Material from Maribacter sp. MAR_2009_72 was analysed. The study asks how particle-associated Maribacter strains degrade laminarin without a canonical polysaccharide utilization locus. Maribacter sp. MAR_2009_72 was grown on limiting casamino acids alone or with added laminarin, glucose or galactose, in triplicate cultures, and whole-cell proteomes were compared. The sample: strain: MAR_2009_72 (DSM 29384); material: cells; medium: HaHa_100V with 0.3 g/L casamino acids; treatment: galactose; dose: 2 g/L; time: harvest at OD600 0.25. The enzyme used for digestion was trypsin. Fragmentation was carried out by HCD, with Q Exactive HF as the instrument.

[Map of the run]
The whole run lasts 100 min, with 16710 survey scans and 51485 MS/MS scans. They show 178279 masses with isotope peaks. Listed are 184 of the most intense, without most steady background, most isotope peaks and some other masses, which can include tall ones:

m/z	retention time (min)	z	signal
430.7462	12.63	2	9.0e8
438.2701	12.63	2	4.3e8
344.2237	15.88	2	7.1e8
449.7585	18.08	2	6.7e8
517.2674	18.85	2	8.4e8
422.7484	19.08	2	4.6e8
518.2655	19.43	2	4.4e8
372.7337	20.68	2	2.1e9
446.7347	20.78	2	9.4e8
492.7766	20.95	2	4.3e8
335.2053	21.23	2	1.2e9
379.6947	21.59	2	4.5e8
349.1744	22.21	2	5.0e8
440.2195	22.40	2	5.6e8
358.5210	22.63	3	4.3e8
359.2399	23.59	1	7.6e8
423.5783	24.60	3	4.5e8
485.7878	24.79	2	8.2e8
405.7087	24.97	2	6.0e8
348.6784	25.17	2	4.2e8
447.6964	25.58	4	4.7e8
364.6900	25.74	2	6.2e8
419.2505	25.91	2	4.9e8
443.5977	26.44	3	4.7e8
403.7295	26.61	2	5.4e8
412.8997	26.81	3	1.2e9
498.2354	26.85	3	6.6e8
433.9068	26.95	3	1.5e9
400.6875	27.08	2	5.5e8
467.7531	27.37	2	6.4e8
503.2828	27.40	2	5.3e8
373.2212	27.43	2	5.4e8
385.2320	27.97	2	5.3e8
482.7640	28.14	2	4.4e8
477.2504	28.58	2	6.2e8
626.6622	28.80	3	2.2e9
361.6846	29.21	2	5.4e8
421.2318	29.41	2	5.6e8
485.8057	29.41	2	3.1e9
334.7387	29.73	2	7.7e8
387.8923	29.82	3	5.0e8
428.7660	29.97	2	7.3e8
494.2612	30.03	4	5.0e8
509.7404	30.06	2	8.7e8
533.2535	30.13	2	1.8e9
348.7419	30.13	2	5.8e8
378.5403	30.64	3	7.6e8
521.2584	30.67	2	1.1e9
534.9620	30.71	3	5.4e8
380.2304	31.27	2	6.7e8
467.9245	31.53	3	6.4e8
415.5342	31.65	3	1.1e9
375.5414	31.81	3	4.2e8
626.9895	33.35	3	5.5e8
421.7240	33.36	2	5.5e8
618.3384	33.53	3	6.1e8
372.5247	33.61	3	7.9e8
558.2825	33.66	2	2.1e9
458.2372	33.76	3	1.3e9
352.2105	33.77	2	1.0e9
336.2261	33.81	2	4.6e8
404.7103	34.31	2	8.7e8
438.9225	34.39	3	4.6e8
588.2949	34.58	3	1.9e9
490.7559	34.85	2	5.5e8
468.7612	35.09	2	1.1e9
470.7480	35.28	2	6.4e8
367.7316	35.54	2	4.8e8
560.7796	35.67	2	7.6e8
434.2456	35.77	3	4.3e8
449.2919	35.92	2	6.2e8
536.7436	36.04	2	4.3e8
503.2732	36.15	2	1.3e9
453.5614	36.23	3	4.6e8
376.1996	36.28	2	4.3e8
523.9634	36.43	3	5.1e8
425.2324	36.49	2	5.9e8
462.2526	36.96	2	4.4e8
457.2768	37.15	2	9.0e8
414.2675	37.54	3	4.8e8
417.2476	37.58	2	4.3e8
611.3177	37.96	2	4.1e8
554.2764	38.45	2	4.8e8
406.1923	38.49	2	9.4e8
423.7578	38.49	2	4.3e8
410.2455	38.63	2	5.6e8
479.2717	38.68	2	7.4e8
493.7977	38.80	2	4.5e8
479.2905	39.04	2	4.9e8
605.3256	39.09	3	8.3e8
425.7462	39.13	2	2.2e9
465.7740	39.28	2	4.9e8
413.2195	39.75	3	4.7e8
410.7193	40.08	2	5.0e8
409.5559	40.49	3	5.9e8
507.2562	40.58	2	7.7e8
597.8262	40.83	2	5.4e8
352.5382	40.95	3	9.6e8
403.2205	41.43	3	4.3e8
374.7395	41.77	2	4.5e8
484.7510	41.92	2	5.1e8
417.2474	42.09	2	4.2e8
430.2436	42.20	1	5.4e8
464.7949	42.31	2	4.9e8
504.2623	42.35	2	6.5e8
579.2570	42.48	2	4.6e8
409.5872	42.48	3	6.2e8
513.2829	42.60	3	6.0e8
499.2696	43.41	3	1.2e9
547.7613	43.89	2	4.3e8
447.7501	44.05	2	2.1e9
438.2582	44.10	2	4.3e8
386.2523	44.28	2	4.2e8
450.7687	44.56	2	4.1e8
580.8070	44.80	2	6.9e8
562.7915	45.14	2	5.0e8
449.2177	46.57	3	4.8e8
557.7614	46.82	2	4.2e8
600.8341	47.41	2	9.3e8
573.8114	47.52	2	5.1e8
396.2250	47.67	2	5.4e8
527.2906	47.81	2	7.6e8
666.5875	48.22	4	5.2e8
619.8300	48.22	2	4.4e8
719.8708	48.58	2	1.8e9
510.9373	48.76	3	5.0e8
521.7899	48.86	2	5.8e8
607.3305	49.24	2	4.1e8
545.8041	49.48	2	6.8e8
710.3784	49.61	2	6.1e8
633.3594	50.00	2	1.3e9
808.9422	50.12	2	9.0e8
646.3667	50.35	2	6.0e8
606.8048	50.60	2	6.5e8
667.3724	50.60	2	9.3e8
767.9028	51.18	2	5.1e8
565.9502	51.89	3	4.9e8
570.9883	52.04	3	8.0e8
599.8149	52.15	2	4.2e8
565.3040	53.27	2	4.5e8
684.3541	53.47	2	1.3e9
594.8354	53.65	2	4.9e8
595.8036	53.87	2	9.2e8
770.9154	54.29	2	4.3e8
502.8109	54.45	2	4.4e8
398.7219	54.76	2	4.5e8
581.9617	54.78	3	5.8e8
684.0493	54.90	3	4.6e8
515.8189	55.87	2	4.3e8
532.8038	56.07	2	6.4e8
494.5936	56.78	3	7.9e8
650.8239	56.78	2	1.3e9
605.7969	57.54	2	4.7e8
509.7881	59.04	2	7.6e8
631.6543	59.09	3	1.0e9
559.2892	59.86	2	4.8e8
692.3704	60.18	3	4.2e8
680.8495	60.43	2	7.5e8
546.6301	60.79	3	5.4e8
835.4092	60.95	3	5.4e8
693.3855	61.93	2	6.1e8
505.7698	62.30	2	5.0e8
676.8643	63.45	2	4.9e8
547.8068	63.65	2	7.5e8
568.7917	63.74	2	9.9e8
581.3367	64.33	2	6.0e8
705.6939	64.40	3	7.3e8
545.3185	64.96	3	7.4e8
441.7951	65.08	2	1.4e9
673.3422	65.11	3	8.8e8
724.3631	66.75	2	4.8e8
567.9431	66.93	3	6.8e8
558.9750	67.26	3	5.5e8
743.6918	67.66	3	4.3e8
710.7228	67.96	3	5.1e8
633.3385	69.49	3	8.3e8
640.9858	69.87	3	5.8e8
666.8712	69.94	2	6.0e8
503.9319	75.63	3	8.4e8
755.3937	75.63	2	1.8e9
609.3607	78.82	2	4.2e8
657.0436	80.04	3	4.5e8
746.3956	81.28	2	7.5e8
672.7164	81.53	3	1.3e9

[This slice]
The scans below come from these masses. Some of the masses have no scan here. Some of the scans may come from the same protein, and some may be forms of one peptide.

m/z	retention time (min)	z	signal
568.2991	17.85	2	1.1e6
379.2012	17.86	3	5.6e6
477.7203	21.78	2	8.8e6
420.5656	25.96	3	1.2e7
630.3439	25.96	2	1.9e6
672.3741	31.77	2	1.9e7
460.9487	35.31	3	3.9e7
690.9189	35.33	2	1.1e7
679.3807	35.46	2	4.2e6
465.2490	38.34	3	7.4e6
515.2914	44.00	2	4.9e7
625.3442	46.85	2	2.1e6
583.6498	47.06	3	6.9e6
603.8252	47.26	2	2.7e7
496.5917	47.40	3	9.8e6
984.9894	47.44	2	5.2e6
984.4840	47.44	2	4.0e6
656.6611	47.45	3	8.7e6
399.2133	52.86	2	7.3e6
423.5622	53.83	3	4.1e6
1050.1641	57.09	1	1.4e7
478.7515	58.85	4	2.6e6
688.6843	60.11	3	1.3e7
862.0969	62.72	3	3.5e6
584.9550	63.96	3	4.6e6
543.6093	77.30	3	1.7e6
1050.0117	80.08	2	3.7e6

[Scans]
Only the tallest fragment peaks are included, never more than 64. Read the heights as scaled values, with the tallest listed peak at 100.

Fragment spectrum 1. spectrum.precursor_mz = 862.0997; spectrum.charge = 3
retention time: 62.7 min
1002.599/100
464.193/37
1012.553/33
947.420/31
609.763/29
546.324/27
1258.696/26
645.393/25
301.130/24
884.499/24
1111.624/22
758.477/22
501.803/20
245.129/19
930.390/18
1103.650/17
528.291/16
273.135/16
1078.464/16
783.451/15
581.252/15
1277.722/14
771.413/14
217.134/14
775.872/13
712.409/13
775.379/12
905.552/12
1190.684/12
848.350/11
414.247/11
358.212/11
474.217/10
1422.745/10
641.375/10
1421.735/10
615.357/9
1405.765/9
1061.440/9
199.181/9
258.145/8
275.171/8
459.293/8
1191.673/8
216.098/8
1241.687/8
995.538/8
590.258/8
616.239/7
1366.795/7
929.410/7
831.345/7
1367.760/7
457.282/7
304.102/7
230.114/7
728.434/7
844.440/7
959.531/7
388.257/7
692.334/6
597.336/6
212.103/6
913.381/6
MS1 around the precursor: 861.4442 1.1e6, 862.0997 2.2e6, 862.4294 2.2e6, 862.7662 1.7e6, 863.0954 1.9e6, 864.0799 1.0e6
Marked peaks:
212.103 → TGA-H2O internal
216.098 → TN internal
217.134 → PF-CO internal
230.114 → TGA internal
245.129 → PF internal
258.145 → y2-NH3
275.171 → y2
358.212 → PFI internal
388.257 → y3
457.282 → PFIV internal
459.293 → y4
501.803 → y9²⁺
546.324 → y5
616.239 → b7-NH3
645.393 → y6
758.477 → y7
848.350 → b9
905.552 → y8
929.410 → b10-H2O
930.390 → b10-NH3
947.420 → b10
1002.599 → y9
1061.440 → b11-NH3
1078.464 → b11
1103.650 → y10
1190.684 → y11
1277.722 → y12
1405.765 → y14
Top candidate: GPSGGNYTNVMTGASSTPFIVSAIQK [99%]
Probably co-isolated: NWYFVQTAAINPAAR (2+), giving b2 301.130, y4 414.247, b3 464.193, y5 528.291, y6 641.375, y7 712.409, y8 783.451, y9 884.499, y10 1012.553, y11 1111.624, y12 1258.696

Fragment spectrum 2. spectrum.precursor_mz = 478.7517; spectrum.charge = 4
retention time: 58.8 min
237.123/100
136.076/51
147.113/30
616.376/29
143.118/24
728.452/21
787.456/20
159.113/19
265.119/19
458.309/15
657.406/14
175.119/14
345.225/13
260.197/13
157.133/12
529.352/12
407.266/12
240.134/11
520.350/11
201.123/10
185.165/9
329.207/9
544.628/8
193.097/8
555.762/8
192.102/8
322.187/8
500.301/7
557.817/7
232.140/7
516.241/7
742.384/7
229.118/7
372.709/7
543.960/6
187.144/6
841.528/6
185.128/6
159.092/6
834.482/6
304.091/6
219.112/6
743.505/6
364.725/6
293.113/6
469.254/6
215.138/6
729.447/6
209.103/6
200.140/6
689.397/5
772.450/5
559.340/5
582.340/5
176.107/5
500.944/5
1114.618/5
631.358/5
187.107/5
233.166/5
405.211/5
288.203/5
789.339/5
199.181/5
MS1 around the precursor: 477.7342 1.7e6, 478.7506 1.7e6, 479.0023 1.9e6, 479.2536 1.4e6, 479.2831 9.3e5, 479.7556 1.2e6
Marked peaks:
136.076 → imm. Y
147.113 → y1
157.133 → IA-CO internal
185.128 → IA internal
187.144 → TI-CO internal
209.103 → AH internal
215.138 → TI internal
237.123 → a2
260.197 → y2
265.119 → b2
293.113 → YE internal
322.187 → IAH internal
329.207 → y5²⁺
364.725 → y6²⁺
405.211 → EKF internal
407.266 → y3
469.254 → AHIF internal
500.301 → y9²⁺
520.350 → y4
557.817 → y10²⁺
631.358 → y11²⁺
657.406 → y5
728.452 → y6
841.528 → y7
1114.618 → y10
Top candidate: TYEEKFN[Deamidated]GTIAHIFIK [98%]

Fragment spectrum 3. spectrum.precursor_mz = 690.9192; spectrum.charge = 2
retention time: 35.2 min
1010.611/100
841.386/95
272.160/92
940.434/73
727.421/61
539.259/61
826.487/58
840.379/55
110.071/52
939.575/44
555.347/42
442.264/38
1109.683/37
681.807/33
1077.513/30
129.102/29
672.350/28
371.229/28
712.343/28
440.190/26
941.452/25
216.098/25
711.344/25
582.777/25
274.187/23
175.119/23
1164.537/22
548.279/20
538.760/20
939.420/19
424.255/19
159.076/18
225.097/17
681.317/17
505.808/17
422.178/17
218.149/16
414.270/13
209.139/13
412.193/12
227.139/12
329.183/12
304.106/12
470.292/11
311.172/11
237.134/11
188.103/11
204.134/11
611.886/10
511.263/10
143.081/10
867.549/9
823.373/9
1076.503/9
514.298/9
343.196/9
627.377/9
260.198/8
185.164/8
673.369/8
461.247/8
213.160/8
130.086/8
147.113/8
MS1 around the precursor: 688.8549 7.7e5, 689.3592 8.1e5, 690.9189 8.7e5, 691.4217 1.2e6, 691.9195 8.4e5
Marked peaks:
129.102 → y1-H2O
130.086 → y1-NH3
147.113 → y1
159.076 → b2
204.134 → y2
272.160 → b3
311.172 → PNV internal
371.229 → b4
414.270 → a5
424.255 → b5-H2O
442.264 → b5
470.292 → y9²⁺
505.808 → y10²⁺
514.298 → y5
555.347 → b6
611.886 → y12²⁺
727.421 → y7
826.487 → y8
867.549 → b9
939.575 → y9
1010.611 → y10
1109.683 → y11
Top candidate: SAIVAIVGRPNVGK [99%]

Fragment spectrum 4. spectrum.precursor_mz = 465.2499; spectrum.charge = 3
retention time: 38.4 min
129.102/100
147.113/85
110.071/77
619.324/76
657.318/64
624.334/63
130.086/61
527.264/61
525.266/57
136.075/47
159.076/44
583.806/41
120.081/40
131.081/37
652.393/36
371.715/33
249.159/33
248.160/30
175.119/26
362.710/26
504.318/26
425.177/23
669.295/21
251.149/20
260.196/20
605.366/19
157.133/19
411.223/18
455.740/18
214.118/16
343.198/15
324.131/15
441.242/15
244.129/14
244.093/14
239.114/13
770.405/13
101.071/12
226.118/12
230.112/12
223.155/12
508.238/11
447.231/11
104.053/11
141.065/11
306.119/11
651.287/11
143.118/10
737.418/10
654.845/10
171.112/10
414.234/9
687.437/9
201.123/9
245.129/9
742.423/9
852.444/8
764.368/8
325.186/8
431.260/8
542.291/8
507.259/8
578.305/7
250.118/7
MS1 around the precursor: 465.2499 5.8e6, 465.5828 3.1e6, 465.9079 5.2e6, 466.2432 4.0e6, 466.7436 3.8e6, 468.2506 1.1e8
Marked peaks:
101.071 → imm. Q
129.102 → y1-H2O
130.086 → y1-NH3
136.075 → imm. Y
147.113 → y1
226.118 → b2-H2O
244.129 → b2
248.160 → y2
325.186 → b3-H2O
343.198 → b3
411.223 → y3
414.234 → b4
507.259 → y4-H2O
508.238 → y4-NH3
525.266 → y4
542.291 → b5
624.334 → y5
657.318 → b6
737.418 → y6
770.405 → b7
852.444 → y7
Top candidate: DKVAQDLVNYTK [99%]

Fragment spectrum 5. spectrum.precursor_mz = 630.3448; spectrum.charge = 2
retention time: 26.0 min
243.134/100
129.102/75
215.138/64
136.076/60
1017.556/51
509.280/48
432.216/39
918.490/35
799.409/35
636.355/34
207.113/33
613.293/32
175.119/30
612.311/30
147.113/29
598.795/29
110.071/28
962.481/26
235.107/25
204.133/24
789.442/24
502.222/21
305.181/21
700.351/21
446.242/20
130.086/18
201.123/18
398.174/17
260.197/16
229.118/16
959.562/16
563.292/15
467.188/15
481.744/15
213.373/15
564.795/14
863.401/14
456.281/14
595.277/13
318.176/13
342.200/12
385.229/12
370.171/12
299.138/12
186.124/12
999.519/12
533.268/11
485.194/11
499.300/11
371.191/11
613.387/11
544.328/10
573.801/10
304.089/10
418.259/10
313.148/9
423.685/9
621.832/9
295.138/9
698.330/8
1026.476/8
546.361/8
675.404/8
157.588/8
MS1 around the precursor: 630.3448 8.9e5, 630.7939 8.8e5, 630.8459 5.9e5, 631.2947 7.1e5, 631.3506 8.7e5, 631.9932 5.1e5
Marked peaks:
129.102 → y1-H2O
130.086 → y1-NH3
147.113 → y1
186.124 → y2-H2O
204.133 → y2
215.138 → a2
243.134 → b2
305.181 → y3
342.200 → b3
418.259 → y4
509.280 → y9²⁺
546.361 → y5
564.795 → y10-H2O²⁺
573.801 → y10²⁺
621.832 → prec-NH3²⁺
675.404 → y6
789.442 → y7
918.490 → y8
1017.556 → y9
Top candidate: IEVENEKITGK [99%]

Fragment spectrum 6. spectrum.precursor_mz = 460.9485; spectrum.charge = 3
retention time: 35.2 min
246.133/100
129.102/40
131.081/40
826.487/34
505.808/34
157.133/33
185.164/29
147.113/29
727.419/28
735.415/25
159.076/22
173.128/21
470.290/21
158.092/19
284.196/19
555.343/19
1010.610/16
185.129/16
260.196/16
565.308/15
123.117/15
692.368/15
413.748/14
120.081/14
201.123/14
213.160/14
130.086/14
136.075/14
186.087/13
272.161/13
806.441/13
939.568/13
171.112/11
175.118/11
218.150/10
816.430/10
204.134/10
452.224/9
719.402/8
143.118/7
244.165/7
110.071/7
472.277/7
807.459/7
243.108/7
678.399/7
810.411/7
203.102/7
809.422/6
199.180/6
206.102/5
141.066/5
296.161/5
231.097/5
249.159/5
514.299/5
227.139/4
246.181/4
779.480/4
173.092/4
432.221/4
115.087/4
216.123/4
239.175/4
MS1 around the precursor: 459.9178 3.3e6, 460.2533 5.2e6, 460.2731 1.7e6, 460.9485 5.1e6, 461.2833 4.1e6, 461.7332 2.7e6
Same neutral mass as scan 3, at another charge and at about the same time. Recurring here: that scan's y2, y5, y7, y8, y9, y9²⁺, y10 and y10²⁺.
Marked peaks:
129.102 → y1-H2O
130.086 → y1-NH3
131.081 → a2
141.066 → b2-H2O
147.113 → y1
159.076 → b2
204.134 → y2
244.165 → a3
272.161 → b3
284.196 → AIV internal
413.748 → y8²⁺
470.290 → y9²⁺
505.808 → y10²⁺
514.299 → y5
555.343 → b6
727.419 → y7
826.487 → y8
939.568 → y9
1010.610 → y10
Top candidate: SAIVAIVGRPNVGK [99%]

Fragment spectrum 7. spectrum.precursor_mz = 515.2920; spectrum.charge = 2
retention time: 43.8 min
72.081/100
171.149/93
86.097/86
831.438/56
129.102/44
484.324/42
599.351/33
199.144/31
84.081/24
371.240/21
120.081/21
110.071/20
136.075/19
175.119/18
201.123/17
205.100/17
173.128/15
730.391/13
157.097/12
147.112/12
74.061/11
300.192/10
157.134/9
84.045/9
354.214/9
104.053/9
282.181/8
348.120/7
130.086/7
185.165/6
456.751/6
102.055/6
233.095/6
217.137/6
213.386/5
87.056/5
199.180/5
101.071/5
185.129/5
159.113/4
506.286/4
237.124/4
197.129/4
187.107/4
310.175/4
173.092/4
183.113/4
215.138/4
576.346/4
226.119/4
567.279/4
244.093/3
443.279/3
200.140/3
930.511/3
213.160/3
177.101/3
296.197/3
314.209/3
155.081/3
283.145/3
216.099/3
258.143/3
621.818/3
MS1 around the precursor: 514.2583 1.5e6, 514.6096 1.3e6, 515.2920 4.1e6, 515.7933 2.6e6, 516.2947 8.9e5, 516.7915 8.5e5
Marked peaks:
72.081 → imm. V
74.061 → imm. T
86.097 → imm. L/I
104.053 → imm. M
171.149 → a2
173.128 → VT-CO internal
175.119 → y1
183.113 → VT-H2O internal
197.129 → PV internal
199.144 → b2
201.123 → VT internal
205.100 → TM-CO internal
233.095 → TM internal
282.181 → b3-H2O
300.192 → b3
348.120 → TMD internal
354.214 → y3-NH3
371.240 → y3
456.751 → y8-H2O²⁺
484.324 → y4
506.286 → prec-H2O²⁺
599.351 → y5
730.391 → y6
831.438 → y7
930.511 → y8
Top candidate: VVTMDIPVR [99%]

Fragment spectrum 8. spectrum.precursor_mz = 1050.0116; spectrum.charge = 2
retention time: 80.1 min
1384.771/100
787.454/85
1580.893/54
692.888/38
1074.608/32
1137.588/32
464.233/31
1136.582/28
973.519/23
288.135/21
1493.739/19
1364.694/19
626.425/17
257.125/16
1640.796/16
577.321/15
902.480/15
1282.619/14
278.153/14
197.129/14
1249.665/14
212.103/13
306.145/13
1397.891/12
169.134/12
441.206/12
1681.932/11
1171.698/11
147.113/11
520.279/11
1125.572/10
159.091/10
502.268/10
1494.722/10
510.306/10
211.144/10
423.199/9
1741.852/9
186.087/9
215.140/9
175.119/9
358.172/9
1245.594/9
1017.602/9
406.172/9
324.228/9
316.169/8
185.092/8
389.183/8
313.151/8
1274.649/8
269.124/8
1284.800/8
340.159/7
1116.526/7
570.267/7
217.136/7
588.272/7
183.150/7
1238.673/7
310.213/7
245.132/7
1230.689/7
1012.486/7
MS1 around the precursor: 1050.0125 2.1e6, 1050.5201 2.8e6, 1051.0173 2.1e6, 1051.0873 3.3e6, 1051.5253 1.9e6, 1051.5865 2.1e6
Marked peaks:
147.113 → y1
159.091 → imm. W
257.125 → b3
278.153 → y2
324.228 → PLL internal
340.159 → b4-H2O
358.172 → b4
441.206 → b5-H2O
464.233 → y3
510.306 → PLLW internal
577.321 → y4
588.272 → b6-H2O
787.454 → y6
902.480 → y7
973.519 → y8
1136.582 → y9
1137.588 → y9 iso1
1249.665 → y10
1364.694 → y11
1493.739 → y12
1640.796 → y13
1741.852 → y14
Top candidate: AGQTTFEDLYADPLLWMK [99%]
Probably co-isolated: ASFITPVPGGVGPMTIAMLLK (2+), giving b3 306.145, b5 520.279, y10 1074.608, y12 1230.689, y14 1384.771, y16 1580.893, y17 1681.932

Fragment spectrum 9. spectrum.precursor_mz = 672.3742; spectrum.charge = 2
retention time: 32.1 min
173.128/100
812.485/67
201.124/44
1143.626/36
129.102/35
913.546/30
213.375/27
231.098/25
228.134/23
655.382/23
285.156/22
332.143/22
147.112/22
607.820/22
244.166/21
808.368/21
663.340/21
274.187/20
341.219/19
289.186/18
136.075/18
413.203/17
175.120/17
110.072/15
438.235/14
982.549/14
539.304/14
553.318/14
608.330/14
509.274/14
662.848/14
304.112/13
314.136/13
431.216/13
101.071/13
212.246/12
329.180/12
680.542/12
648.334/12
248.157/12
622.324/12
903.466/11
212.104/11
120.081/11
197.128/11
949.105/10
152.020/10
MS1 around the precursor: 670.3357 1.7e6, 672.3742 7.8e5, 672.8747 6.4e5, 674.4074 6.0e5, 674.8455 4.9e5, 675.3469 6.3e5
Marked peaks:
129.102 → y1-H2O
147.112 → y1
173.128 → a2
201.124 → b2
244.166 → y2
314.136 → TET-H2O internal
332.143 → TET internal
413.203 → b4-H2O
431.216 → b4
812.485 → y8
913.546 → y9
1143.626 → y11
Top candidate: TVTETPATVVTPK [90%]

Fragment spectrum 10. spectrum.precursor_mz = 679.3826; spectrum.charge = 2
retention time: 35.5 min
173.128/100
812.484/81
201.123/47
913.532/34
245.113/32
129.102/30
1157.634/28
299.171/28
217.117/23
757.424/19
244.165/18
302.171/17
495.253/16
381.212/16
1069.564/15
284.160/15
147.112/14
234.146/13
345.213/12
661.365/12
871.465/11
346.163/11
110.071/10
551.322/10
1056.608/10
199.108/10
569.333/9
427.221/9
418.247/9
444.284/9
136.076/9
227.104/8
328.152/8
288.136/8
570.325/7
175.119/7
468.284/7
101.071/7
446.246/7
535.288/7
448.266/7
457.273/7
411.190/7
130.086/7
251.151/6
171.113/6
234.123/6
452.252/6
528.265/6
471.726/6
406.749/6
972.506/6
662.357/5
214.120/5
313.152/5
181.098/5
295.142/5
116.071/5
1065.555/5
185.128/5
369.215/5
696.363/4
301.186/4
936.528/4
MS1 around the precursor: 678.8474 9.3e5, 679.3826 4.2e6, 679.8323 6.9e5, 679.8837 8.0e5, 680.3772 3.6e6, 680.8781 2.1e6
Relative to scan 9, this peptide measures about 14.02 Da heavier. Shared peaks include that scan's b2, y1, y2, y8 and y9. Moved by the same mass: that scan's y11 to 1157.634.
Marked peaks:
129.102 → y1-H2O
130.086 → y1-NH3
147.112 → y1
171.113 → TP-CO internal
173.128 → a2
181.098 → TP-H2O internal
199.108 → TP internal
201.123 → b2
217.117 → TE[Methyl]-CO internal
227.104 → TE[Methyl]-H2O internal
244.165 → y2
245.113 → TE[Methyl] internal
284.160 → b3-H2O
302.171 → b3
328.152 → TE[Methyl]T-H2O internal
345.213 → y3
346.163 → TE[Methyl]T internal
369.215 → PATV internal
406.749 → y8²⁺
427.221 → b4-H2O
444.284 → y4
448.266 → y9-H2O²⁺
457.273 → y9²⁺
468.284 → PATVV internal
528.265 → b5-H2O
570.325 → y11-H2O²⁺
696.363 → b7-H2O
812.484 → y8
913.532 → y9
1157.634 → y11
Top candidate: TVTE[Methyl]TPATVVTPK [90%]

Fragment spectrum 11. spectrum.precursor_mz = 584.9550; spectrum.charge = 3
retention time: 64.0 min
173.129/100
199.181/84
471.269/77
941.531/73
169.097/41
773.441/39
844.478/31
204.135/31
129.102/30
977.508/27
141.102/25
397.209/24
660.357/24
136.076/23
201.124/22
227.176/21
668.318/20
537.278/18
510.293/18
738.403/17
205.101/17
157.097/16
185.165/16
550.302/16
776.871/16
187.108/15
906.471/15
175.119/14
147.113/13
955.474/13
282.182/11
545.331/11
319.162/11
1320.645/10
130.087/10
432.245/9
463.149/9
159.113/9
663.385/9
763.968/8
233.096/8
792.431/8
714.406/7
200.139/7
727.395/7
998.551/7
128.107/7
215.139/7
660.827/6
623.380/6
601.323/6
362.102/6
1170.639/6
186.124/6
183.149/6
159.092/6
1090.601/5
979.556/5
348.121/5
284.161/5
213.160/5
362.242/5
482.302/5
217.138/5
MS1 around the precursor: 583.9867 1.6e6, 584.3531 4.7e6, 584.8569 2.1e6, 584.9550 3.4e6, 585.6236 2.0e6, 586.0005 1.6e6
Marked peaks:
129.102 → y1-H2O
130.087 → y1-NH3
147.113 → y1
173.129 → a2
201.124 → b2
284.161 → b3-H2O
348.121 → TMD internal
362.102 → MDD internal
362.242 → y3
463.149 → TMDD internal
550.302 → y5
660.827 → y12²⁺
663.385 → y6
776.871 → y14²⁺
792.431 → y7
906.471 → y8
977.508 → y9
1090.601 → y10
1320.645 → y12
Top candidate: SITMDDIANEIGMSKK [99%]
Probably co-isolated: IIPAIDIIDGK (2+), giving y2 204.135, b2 227.176, y3 319.162, y4 432.245, y5 545.331, b6 623.380, y6 660.357, y7 773.441, y8 844.478, y9 941.531

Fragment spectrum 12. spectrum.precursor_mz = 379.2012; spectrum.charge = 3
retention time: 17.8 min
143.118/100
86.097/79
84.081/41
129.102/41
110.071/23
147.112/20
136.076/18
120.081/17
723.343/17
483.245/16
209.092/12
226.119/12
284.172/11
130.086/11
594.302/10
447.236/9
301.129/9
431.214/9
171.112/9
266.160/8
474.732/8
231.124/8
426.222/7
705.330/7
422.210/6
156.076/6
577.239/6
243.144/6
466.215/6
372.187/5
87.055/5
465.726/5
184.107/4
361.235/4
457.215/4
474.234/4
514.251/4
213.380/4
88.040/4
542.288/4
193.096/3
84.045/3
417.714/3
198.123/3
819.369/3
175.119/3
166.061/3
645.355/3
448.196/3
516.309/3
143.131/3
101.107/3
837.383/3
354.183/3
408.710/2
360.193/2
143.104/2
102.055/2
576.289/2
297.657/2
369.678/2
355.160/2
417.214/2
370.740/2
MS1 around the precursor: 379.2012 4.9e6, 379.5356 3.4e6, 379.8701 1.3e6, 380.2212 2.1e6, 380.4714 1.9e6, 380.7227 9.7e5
Marked peaks:
84.045 → imm. E-H2O
84.081 → imm. K-NH3
86.097 → imm. L/I
87.055 → imm. N
101.107 → imm. K
102.055 → imm. E
110.071 → imm. H
120.081 → imm. F
129.102 → y1-H2O
130.086 → y1-NH3
136.076 → imm. Y
143.118 → a2
147.112 → y1
171.112 → b2
198.123 → b4-H2O²⁺
243.144 → NK internal
266.160 → y2-H2O
284.172 → y2
297.657 → y4²⁺
301.129 → YH internal
360.193 → y8³⁺
372.187 → NKE internal
417.214 → y6-H2O²⁺
417.714 → b7-H2O²⁺
426.222 → y6²⁺
447.236 → y3
448.196 → FYH internal
474.234 → y7-H2O²⁺
474.732 → y7-NH3²⁺
483.245 → y7²⁺
542.288 → b5
576.289 → y4-H2O
577.239 → EFYH internal
594.302 → y4
705.330 → y5-H2O
723.343 → y5
Top candidate: GLNKEFYHK [99%]

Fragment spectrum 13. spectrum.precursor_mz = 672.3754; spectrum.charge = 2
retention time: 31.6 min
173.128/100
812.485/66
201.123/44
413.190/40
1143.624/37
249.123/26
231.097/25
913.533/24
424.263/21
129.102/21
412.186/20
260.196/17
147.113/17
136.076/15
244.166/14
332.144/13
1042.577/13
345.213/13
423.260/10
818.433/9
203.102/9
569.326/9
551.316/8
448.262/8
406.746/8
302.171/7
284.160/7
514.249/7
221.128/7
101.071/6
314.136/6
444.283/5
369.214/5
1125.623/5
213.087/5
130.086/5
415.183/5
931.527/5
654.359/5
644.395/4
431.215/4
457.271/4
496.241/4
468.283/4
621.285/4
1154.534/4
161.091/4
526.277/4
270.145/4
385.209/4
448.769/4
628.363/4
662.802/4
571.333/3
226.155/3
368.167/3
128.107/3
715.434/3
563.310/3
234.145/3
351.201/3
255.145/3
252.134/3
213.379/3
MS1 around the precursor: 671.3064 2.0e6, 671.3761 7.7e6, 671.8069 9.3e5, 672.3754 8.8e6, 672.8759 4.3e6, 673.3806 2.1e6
The same precursor as scan 9. Shared peaks include scan 9's b2, b4, y1, y2, y8, y9 and y11.
Marked peaks:
129.102 → y1-H2O
130.086 → y1-NH3
147.113 → y1
173.128 → a2
201.123 → b2
203.102 → TE-CO internal
213.087 → TE-H2O internal
226.155 → y2-H2O
231.097 → TE internal
244.166 → y2
252.134 → TPA-H2O internal
270.145 → TPA internal
284.160 → b3-H2O
302.171 → b3
314.136 → TET-H2O internal
332.144 → TET internal
345.213 → y3
369.214 → PATV internal
406.746 → y8²⁺
431.215 → b4
444.283 → y4
448.262 → y9-H2O²⁺
457.271 → y9²⁺
468.283 → PATVV internal
514.249 → b5-H2O
563.310 → y11-H2O²⁺
569.326 → PATVVT internal
644.395 → y6
715.434 → y7
812.485 → y8
913.533 → y9
1042.577 → y10
1125.623 → y11-H2O
1143.624 → y11
Top candidate: TVTETPATVVTPK [99%]

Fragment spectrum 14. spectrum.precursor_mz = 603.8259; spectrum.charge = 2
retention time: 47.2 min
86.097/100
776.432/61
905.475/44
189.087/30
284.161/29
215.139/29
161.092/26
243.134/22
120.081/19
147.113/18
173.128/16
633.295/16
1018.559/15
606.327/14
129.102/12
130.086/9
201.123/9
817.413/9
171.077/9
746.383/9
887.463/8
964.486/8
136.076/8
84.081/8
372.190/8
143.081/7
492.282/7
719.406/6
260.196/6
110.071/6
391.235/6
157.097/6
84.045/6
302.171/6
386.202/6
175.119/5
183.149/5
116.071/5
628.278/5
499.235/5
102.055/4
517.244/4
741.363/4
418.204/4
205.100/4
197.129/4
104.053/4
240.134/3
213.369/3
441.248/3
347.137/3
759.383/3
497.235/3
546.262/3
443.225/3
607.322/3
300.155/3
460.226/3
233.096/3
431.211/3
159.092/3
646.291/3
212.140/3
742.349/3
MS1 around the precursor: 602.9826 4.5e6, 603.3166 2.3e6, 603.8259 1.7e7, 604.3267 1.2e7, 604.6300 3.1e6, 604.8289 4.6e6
Marked peaks:
84.045 → imm. E-H2O
84.081 → imm. K-NH3
86.097 → imm. L/I
102.055 → imm. E
104.053 → imm. M
129.102 → y1-H2O
130.086 → y1-NH3
147.113 → y1
161.092 → a2
171.077 → b2-H2O
173.128 → SL-CO internal
189.087 → b2
201.123 → SL internal
205.100 → TM-CO internal
215.139 → LE-CO internal
233.096 → TM internal
243.134 → LE internal
260.196 → y2
284.161 → b3-H2O
300.155 → LEG internal
302.171 → b3
347.137 → NTM internal
386.202 → GINT internal
391.235 → y3
431.211 → b4
492.282 → y4
606.327 → y5
719.406 → y6
776.432 → y7
887.463 → y8-H2O
905.475 → y8
1018.559 → y9
Top candidate: TSLEGINTMIK [99%]

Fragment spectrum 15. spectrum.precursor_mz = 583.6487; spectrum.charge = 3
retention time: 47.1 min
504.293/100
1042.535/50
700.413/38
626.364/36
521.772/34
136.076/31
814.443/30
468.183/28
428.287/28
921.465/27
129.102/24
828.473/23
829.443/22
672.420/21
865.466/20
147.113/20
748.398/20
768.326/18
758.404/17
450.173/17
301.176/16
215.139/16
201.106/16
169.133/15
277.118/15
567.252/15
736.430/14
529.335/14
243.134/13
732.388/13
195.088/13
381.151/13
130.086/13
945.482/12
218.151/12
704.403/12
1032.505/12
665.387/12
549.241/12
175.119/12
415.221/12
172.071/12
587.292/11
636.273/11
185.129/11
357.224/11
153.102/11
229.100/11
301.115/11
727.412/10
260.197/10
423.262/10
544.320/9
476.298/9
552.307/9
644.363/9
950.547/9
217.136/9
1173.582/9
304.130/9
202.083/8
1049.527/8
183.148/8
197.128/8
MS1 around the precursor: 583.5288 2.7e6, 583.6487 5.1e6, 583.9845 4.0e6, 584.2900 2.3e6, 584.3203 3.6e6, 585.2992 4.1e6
Marked peaks:
129.102 → y1-H2O
130.086 → y1-NH3
136.076 → imm. Y
147.113 → y1
218.151 → y2
301.176 → b5²⁺
357.224 → b3
428.287 → y4
476.298 → a4
504.293 → b4
529.335 → y5
644.363 → y6
672.420 → a6
700.413 → b6
758.404 → y7
828.473 → b7
921.465 → y8
1032.505 → y9-NH3
1049.527 → y9
Top candidate: RSIFPVQYNN[Deamidated]TPIAK [95%]

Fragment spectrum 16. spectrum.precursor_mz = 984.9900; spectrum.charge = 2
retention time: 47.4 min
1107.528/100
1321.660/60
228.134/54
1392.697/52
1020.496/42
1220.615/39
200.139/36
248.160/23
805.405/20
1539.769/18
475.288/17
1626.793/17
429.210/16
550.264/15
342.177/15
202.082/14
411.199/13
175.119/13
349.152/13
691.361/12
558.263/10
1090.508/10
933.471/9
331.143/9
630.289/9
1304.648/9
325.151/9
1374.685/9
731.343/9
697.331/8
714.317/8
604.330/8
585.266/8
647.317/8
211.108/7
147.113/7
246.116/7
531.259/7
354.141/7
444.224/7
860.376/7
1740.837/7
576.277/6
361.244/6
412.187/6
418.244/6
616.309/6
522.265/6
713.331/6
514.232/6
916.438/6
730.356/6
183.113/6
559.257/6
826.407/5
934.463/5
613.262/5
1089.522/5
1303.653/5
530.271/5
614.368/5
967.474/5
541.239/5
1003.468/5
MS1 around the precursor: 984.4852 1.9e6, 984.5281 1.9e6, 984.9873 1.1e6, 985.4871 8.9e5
Marked peaks:
147.113 → y1
200.139 → a2
202.082 → NS internal
211.108 → b2-NH3
228.134 → b2
248.160 → y2
325.151 → b3-NH3
331.143 → NSF-H2O internal
342.177 → b3
349.152 → NSF internal
361.244 → y3
411.199 → b4-H2O
412.187 → b4-NH3
429.210 → b4
475.288 → y4
558.263 → b5-H2O
559.257 → b5-NH3
576.277 → b5
604.330 → y5
630.289 → b6-NH3
647.317 → b6
691.361 → y6
730.356 → b7-H2O
731.343 → b7-NH3
805.405 → y7
916.438 → y8-NH3
933.471 → y8
1003.468 → y9-NH3
1020.496 → y9
1089.522 → y10-H2O
1090.508 → y10-NH3
1107.528 → y10
1220.615 → y11
1303.653 → y12-H2O
1304.648 → y12-H2O iso1
1321.660 → y12
1374.685 → y13-H2O
1392.697 → y13
1539.769 → y14
1626.793 → y15
1740.837 → y16
Top candidate: NLNSFATLSSQNSENITK via the M+1 peak [99%]

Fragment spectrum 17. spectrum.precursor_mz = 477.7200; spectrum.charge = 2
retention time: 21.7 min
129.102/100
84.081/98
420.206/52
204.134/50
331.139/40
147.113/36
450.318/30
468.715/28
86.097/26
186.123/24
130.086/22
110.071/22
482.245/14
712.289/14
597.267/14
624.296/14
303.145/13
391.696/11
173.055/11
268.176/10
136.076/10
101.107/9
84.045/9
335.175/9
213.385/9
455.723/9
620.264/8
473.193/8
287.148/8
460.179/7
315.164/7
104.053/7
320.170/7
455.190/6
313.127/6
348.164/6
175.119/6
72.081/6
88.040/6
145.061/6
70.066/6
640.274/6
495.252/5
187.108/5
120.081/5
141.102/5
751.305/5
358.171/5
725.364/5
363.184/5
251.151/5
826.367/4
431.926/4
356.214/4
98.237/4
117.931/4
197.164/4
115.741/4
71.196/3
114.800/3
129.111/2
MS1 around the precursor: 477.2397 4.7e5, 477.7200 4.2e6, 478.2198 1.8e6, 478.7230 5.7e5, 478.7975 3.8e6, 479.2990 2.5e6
Marked peaks:
84.081 → imm. K-NH3
88.040 → a1
101.107 → imm. K
104.053 → imm. M
120.081 → imm. F
129.102 → y1-H2O
130.086 → y1-NH3
145.061 → a2
147.113 → y1
173.055 → b2
186.123 → y2-H2O
187.108 → y2-NH3
204.134 → y2
335.175 → y3
358.171 → b4
363.184 → y6²⁺
391.696 → y7²⁺
420.206 → y8²⁺
455.190 → b5-H2O
468.715 → prec-H2O²⁺
473.193 → b5
482.245 → y4
597.267 → y5
620.264 → b6
725.364 → y6
751.305 → b7
Top candidate: DGGKDFMGK [99%]

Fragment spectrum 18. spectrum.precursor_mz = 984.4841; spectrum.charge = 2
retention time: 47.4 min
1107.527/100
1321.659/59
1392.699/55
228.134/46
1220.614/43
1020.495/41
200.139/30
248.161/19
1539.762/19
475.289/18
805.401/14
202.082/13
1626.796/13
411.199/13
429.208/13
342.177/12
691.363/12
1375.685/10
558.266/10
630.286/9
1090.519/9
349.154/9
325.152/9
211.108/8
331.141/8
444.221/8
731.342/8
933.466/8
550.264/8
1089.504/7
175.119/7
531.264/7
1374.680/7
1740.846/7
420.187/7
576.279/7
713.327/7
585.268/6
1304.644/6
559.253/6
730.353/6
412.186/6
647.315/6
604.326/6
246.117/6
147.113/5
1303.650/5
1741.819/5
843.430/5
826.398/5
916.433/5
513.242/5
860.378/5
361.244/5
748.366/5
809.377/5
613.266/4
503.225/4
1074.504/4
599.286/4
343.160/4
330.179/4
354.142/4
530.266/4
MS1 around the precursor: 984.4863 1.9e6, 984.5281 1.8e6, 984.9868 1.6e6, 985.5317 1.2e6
Marked peaks:
147.113 → y1
200.139 → a2
202.082 → NS internal
211.108 → b2-NH3
228.134 → b2
248.161 → y2
325.152 → b3-NH3
331.141 → NSF-H2O internal
342.177 → b3
349.154 → NSF internal
361.244 → y3
411.199 → b4-H2O
412.186 → b4-NH3
420.187 → NSFA internal
429.208 → b4
475.289 → y4
558.266 → b5-H2O
559.253 → b5-NH3
576.279 → b5
604.326 → y5
630.286 → b6-NH3
647.315 → b6
691.363 → y6
730.353 → b7-H2O
731.342 → b7-NH3
748.366 → b7
805.401 → y7
843.430 → b8-H2O
916.433 → y8-NH3
933.466 → y8
1020.495 → y9
1107.527 → y10
1220.614 → y11
1303.650 → y12-H2O
1304.644 → y12-NH3
1321.659 → y12
1374.680 → y13-H2O
1375.685 → y13-H2O iso1
1392.699 → y13
1539.762 → y14
1626.796 → y15
1740.846 → y16
Top candidate: NLNSFATLSSQNSENITK [99%]

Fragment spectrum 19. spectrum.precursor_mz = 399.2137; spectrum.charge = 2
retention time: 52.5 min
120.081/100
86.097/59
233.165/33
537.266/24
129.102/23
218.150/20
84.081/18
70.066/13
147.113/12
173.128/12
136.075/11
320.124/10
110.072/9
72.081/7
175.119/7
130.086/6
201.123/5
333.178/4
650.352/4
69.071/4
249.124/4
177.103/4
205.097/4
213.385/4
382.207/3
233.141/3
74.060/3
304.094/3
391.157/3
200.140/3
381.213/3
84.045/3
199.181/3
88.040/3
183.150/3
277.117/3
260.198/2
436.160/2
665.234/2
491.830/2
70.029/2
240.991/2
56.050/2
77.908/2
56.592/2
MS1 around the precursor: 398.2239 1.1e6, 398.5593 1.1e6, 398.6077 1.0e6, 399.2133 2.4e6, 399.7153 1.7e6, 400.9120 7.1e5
Marked peaks:
84.081 → imm. K-NH3
86.097 → imm. L/I
88.040 → imm. D
120.081 → imm. F
129.102 → y1-H2O
130.086 → y1-NH3
147.113 → y1
177.103 → GF-CO internal
200.140 → y2-H2O
201.123 → y2-NH3
205.097 → GF internal
218.150 → y2
233.165 → a2
320.124 → GFD internal
333.178 → y3
537.266 → y5
650.352 → y6
Top candidate: FLGFDAK [90%]

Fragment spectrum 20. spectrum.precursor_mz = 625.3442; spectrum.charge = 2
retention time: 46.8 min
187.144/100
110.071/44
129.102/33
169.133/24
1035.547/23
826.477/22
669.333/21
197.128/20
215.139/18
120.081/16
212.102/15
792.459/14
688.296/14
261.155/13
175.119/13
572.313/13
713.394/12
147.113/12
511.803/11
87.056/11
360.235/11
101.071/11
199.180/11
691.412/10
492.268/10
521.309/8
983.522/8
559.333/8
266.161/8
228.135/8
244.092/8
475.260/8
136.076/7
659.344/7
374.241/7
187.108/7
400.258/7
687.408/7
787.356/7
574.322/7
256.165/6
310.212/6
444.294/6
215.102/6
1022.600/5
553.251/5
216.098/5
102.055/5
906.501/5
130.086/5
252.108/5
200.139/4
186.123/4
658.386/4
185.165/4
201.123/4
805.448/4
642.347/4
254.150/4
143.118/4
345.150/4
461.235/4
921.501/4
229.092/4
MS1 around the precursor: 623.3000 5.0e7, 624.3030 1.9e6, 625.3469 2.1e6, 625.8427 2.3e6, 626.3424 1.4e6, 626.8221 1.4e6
Marked peaks:
87.056 → imm. N
102.055 → imm. E
120.081 → imm. F
129.102 → y1-H2O
130.086 → y1-NH3
147.113 → y1
187.144 → a2
197.128 → b2-H2O
215.139 → b2
261.155 → y2
374.241 → y3
521.309 → y4
691.412 → y6
792.459 → y7
921.501 → y8
1035.547 → y9
Top candidate: TINETGLFINK [99%]
Probably co-isolated: LLPVLAQNPGVK (2+), giving y4 400.258, y7 713.394, y8 826.477, y10 1022.600

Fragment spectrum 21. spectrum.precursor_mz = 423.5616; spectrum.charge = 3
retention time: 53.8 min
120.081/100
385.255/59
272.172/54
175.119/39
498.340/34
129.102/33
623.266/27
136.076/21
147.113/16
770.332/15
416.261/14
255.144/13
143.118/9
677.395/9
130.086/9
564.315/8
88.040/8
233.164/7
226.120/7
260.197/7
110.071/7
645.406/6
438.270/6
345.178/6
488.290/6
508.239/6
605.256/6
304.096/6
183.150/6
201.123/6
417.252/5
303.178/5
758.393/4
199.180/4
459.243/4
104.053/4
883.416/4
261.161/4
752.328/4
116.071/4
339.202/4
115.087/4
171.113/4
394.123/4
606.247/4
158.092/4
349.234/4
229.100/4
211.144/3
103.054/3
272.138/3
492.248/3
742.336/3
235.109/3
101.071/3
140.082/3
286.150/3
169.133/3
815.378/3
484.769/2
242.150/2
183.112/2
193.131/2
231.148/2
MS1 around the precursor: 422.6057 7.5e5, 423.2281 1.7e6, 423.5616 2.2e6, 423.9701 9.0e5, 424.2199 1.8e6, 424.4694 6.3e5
Marked peaks:
88.040 → imm. D
120.081 → imm. F
136.076 → imm. Y
158.092 → y1-NH3
175.119 → y1
183.150 → LP-CO internal
193.131 → y3²⁺
211.144 → LP internal
233.164 → FL-CO internal
255.144 → y2-NH3
261.161 → FL internal
272.172 → y2
345.178 → b3
385.255 → y3
394.123 → DYD internal
498.340 → y4
508.239 → b4
605.256 → b5-H2O
623.266 → b5
645.406 → y5
742.336 → a6
752.328 → b6-H2O
770.332 → b6
883.416 → b7
Top candidate: KTDYDFLLPR via the M+1 peak [99%]

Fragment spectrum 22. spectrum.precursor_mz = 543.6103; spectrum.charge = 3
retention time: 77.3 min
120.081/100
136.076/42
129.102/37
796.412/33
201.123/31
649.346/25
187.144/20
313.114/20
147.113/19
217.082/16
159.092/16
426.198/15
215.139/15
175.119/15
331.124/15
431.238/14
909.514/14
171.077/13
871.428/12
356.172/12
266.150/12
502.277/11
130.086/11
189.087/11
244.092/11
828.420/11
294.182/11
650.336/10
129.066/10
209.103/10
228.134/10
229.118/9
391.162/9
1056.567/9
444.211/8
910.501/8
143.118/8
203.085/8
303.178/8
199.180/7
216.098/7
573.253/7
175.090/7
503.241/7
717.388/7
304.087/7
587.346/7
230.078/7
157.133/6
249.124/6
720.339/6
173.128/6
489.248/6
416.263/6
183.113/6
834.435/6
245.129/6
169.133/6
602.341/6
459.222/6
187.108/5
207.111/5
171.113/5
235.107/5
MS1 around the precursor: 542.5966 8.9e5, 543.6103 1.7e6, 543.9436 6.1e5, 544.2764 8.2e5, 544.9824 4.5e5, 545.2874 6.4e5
Marked peaks:
120.081 → imm. F
129.102 → y1-H2O
130.086 → y1-NH3
147.113 → y1
189.087 → a2
217.082 → b2
294.182 → y2
356.172 → FAH internal
391.162 → NEF internal
426.198 → b4-H2O
431.238 → y3
444.211 → b4
502.277 → y4
503.241 → FFAH internal
573.253 → b5
649.346 → y5
650.336 → y10²⁺
796.412 → y6
1056.567 → y8
Top candidate: TDLNEFLFFAHFK [99%]

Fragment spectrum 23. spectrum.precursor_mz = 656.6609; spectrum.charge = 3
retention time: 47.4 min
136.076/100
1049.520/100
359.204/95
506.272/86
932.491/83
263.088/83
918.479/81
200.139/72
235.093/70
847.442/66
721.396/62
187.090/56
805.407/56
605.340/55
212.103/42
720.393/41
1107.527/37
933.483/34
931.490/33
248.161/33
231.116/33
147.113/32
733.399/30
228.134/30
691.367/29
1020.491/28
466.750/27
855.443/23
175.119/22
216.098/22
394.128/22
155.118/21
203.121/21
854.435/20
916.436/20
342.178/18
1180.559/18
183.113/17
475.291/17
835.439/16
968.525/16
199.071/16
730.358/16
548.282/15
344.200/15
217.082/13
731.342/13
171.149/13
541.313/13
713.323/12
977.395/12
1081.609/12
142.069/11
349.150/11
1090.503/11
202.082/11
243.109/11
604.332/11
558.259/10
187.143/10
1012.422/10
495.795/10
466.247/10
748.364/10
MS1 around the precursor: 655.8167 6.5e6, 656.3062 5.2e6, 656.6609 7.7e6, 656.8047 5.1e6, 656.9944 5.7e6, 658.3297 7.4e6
Same neutral mass as scan 18, at another charge and at about the same time. Recurring here: scan 18's y1, y2, y4, y5, y6, y7, y9 and y10.
Marked peaks:
147.113 → y1
200.139 → a2
228.134 → b2
248.161 → y2
342.178 → b3
349.150 → NSF internal
475.291 → y4
604.332 → y5
691.367 → y6
730.358 → b7-H2O
731.342 → b7-NH3
748.364 → b7
805.407 → y7
916.436 → y8-NH3
1020.491 → y9
1090.503 → y10-NH3
1107.527 → y10
Top candidate: NLNSFATLSSQNSENITK [99%]

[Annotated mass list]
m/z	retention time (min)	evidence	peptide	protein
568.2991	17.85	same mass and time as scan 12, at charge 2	GLNKEFYHK	-
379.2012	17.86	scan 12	GLNKEFYHK	-
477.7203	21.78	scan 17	DGGKDFMGK	-
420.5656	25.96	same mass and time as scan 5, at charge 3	IEVENEKITGK	-
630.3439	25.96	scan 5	IEVENEKITGK	-
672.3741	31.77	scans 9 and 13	TVTETPATVVTPK	-
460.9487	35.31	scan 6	SAIVAIVGRPNVGK	-
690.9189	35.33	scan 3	SAIVAIVGRPNVGK	-
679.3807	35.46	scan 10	TVTE[Methyl]TPATVVTPK	-
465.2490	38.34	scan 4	DKVAQDLVNYTK	-
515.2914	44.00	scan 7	VVTMDIPVR	-
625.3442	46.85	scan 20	TINETGLFINK	-
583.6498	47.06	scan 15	RSIFPVQYNN[Deamidated]TPIAK	-
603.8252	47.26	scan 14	TSLEGINTMIK	-
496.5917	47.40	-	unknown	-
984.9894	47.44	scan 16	NLNSFATLSSQNSENITK via the M+1 peak	-
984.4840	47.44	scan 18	NLNSFATLSSQNSENITK	-
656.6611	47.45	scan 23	NLNSFATLSSQNSENITK	-
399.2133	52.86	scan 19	FLGFDAK	-
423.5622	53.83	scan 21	KTDYDFLLPR via the M+1 peak	-
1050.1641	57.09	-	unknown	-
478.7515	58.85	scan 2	TYEEKFN[Deamidated]GTIAHIFIK	-
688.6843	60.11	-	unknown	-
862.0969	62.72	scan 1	GPSGGNYTNVMTGASSTPFIVSAIQK	-
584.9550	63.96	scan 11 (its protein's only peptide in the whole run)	SITMDDIANEIGMSKK	DNA-binding transcriptional regulator, AcrR family (A0ABY0UVZ8) (rests on one peptide)
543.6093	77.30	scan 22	TDLNEFLFFAHFK	-
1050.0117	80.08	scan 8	AGQTTFEDLYADPLLWMK	-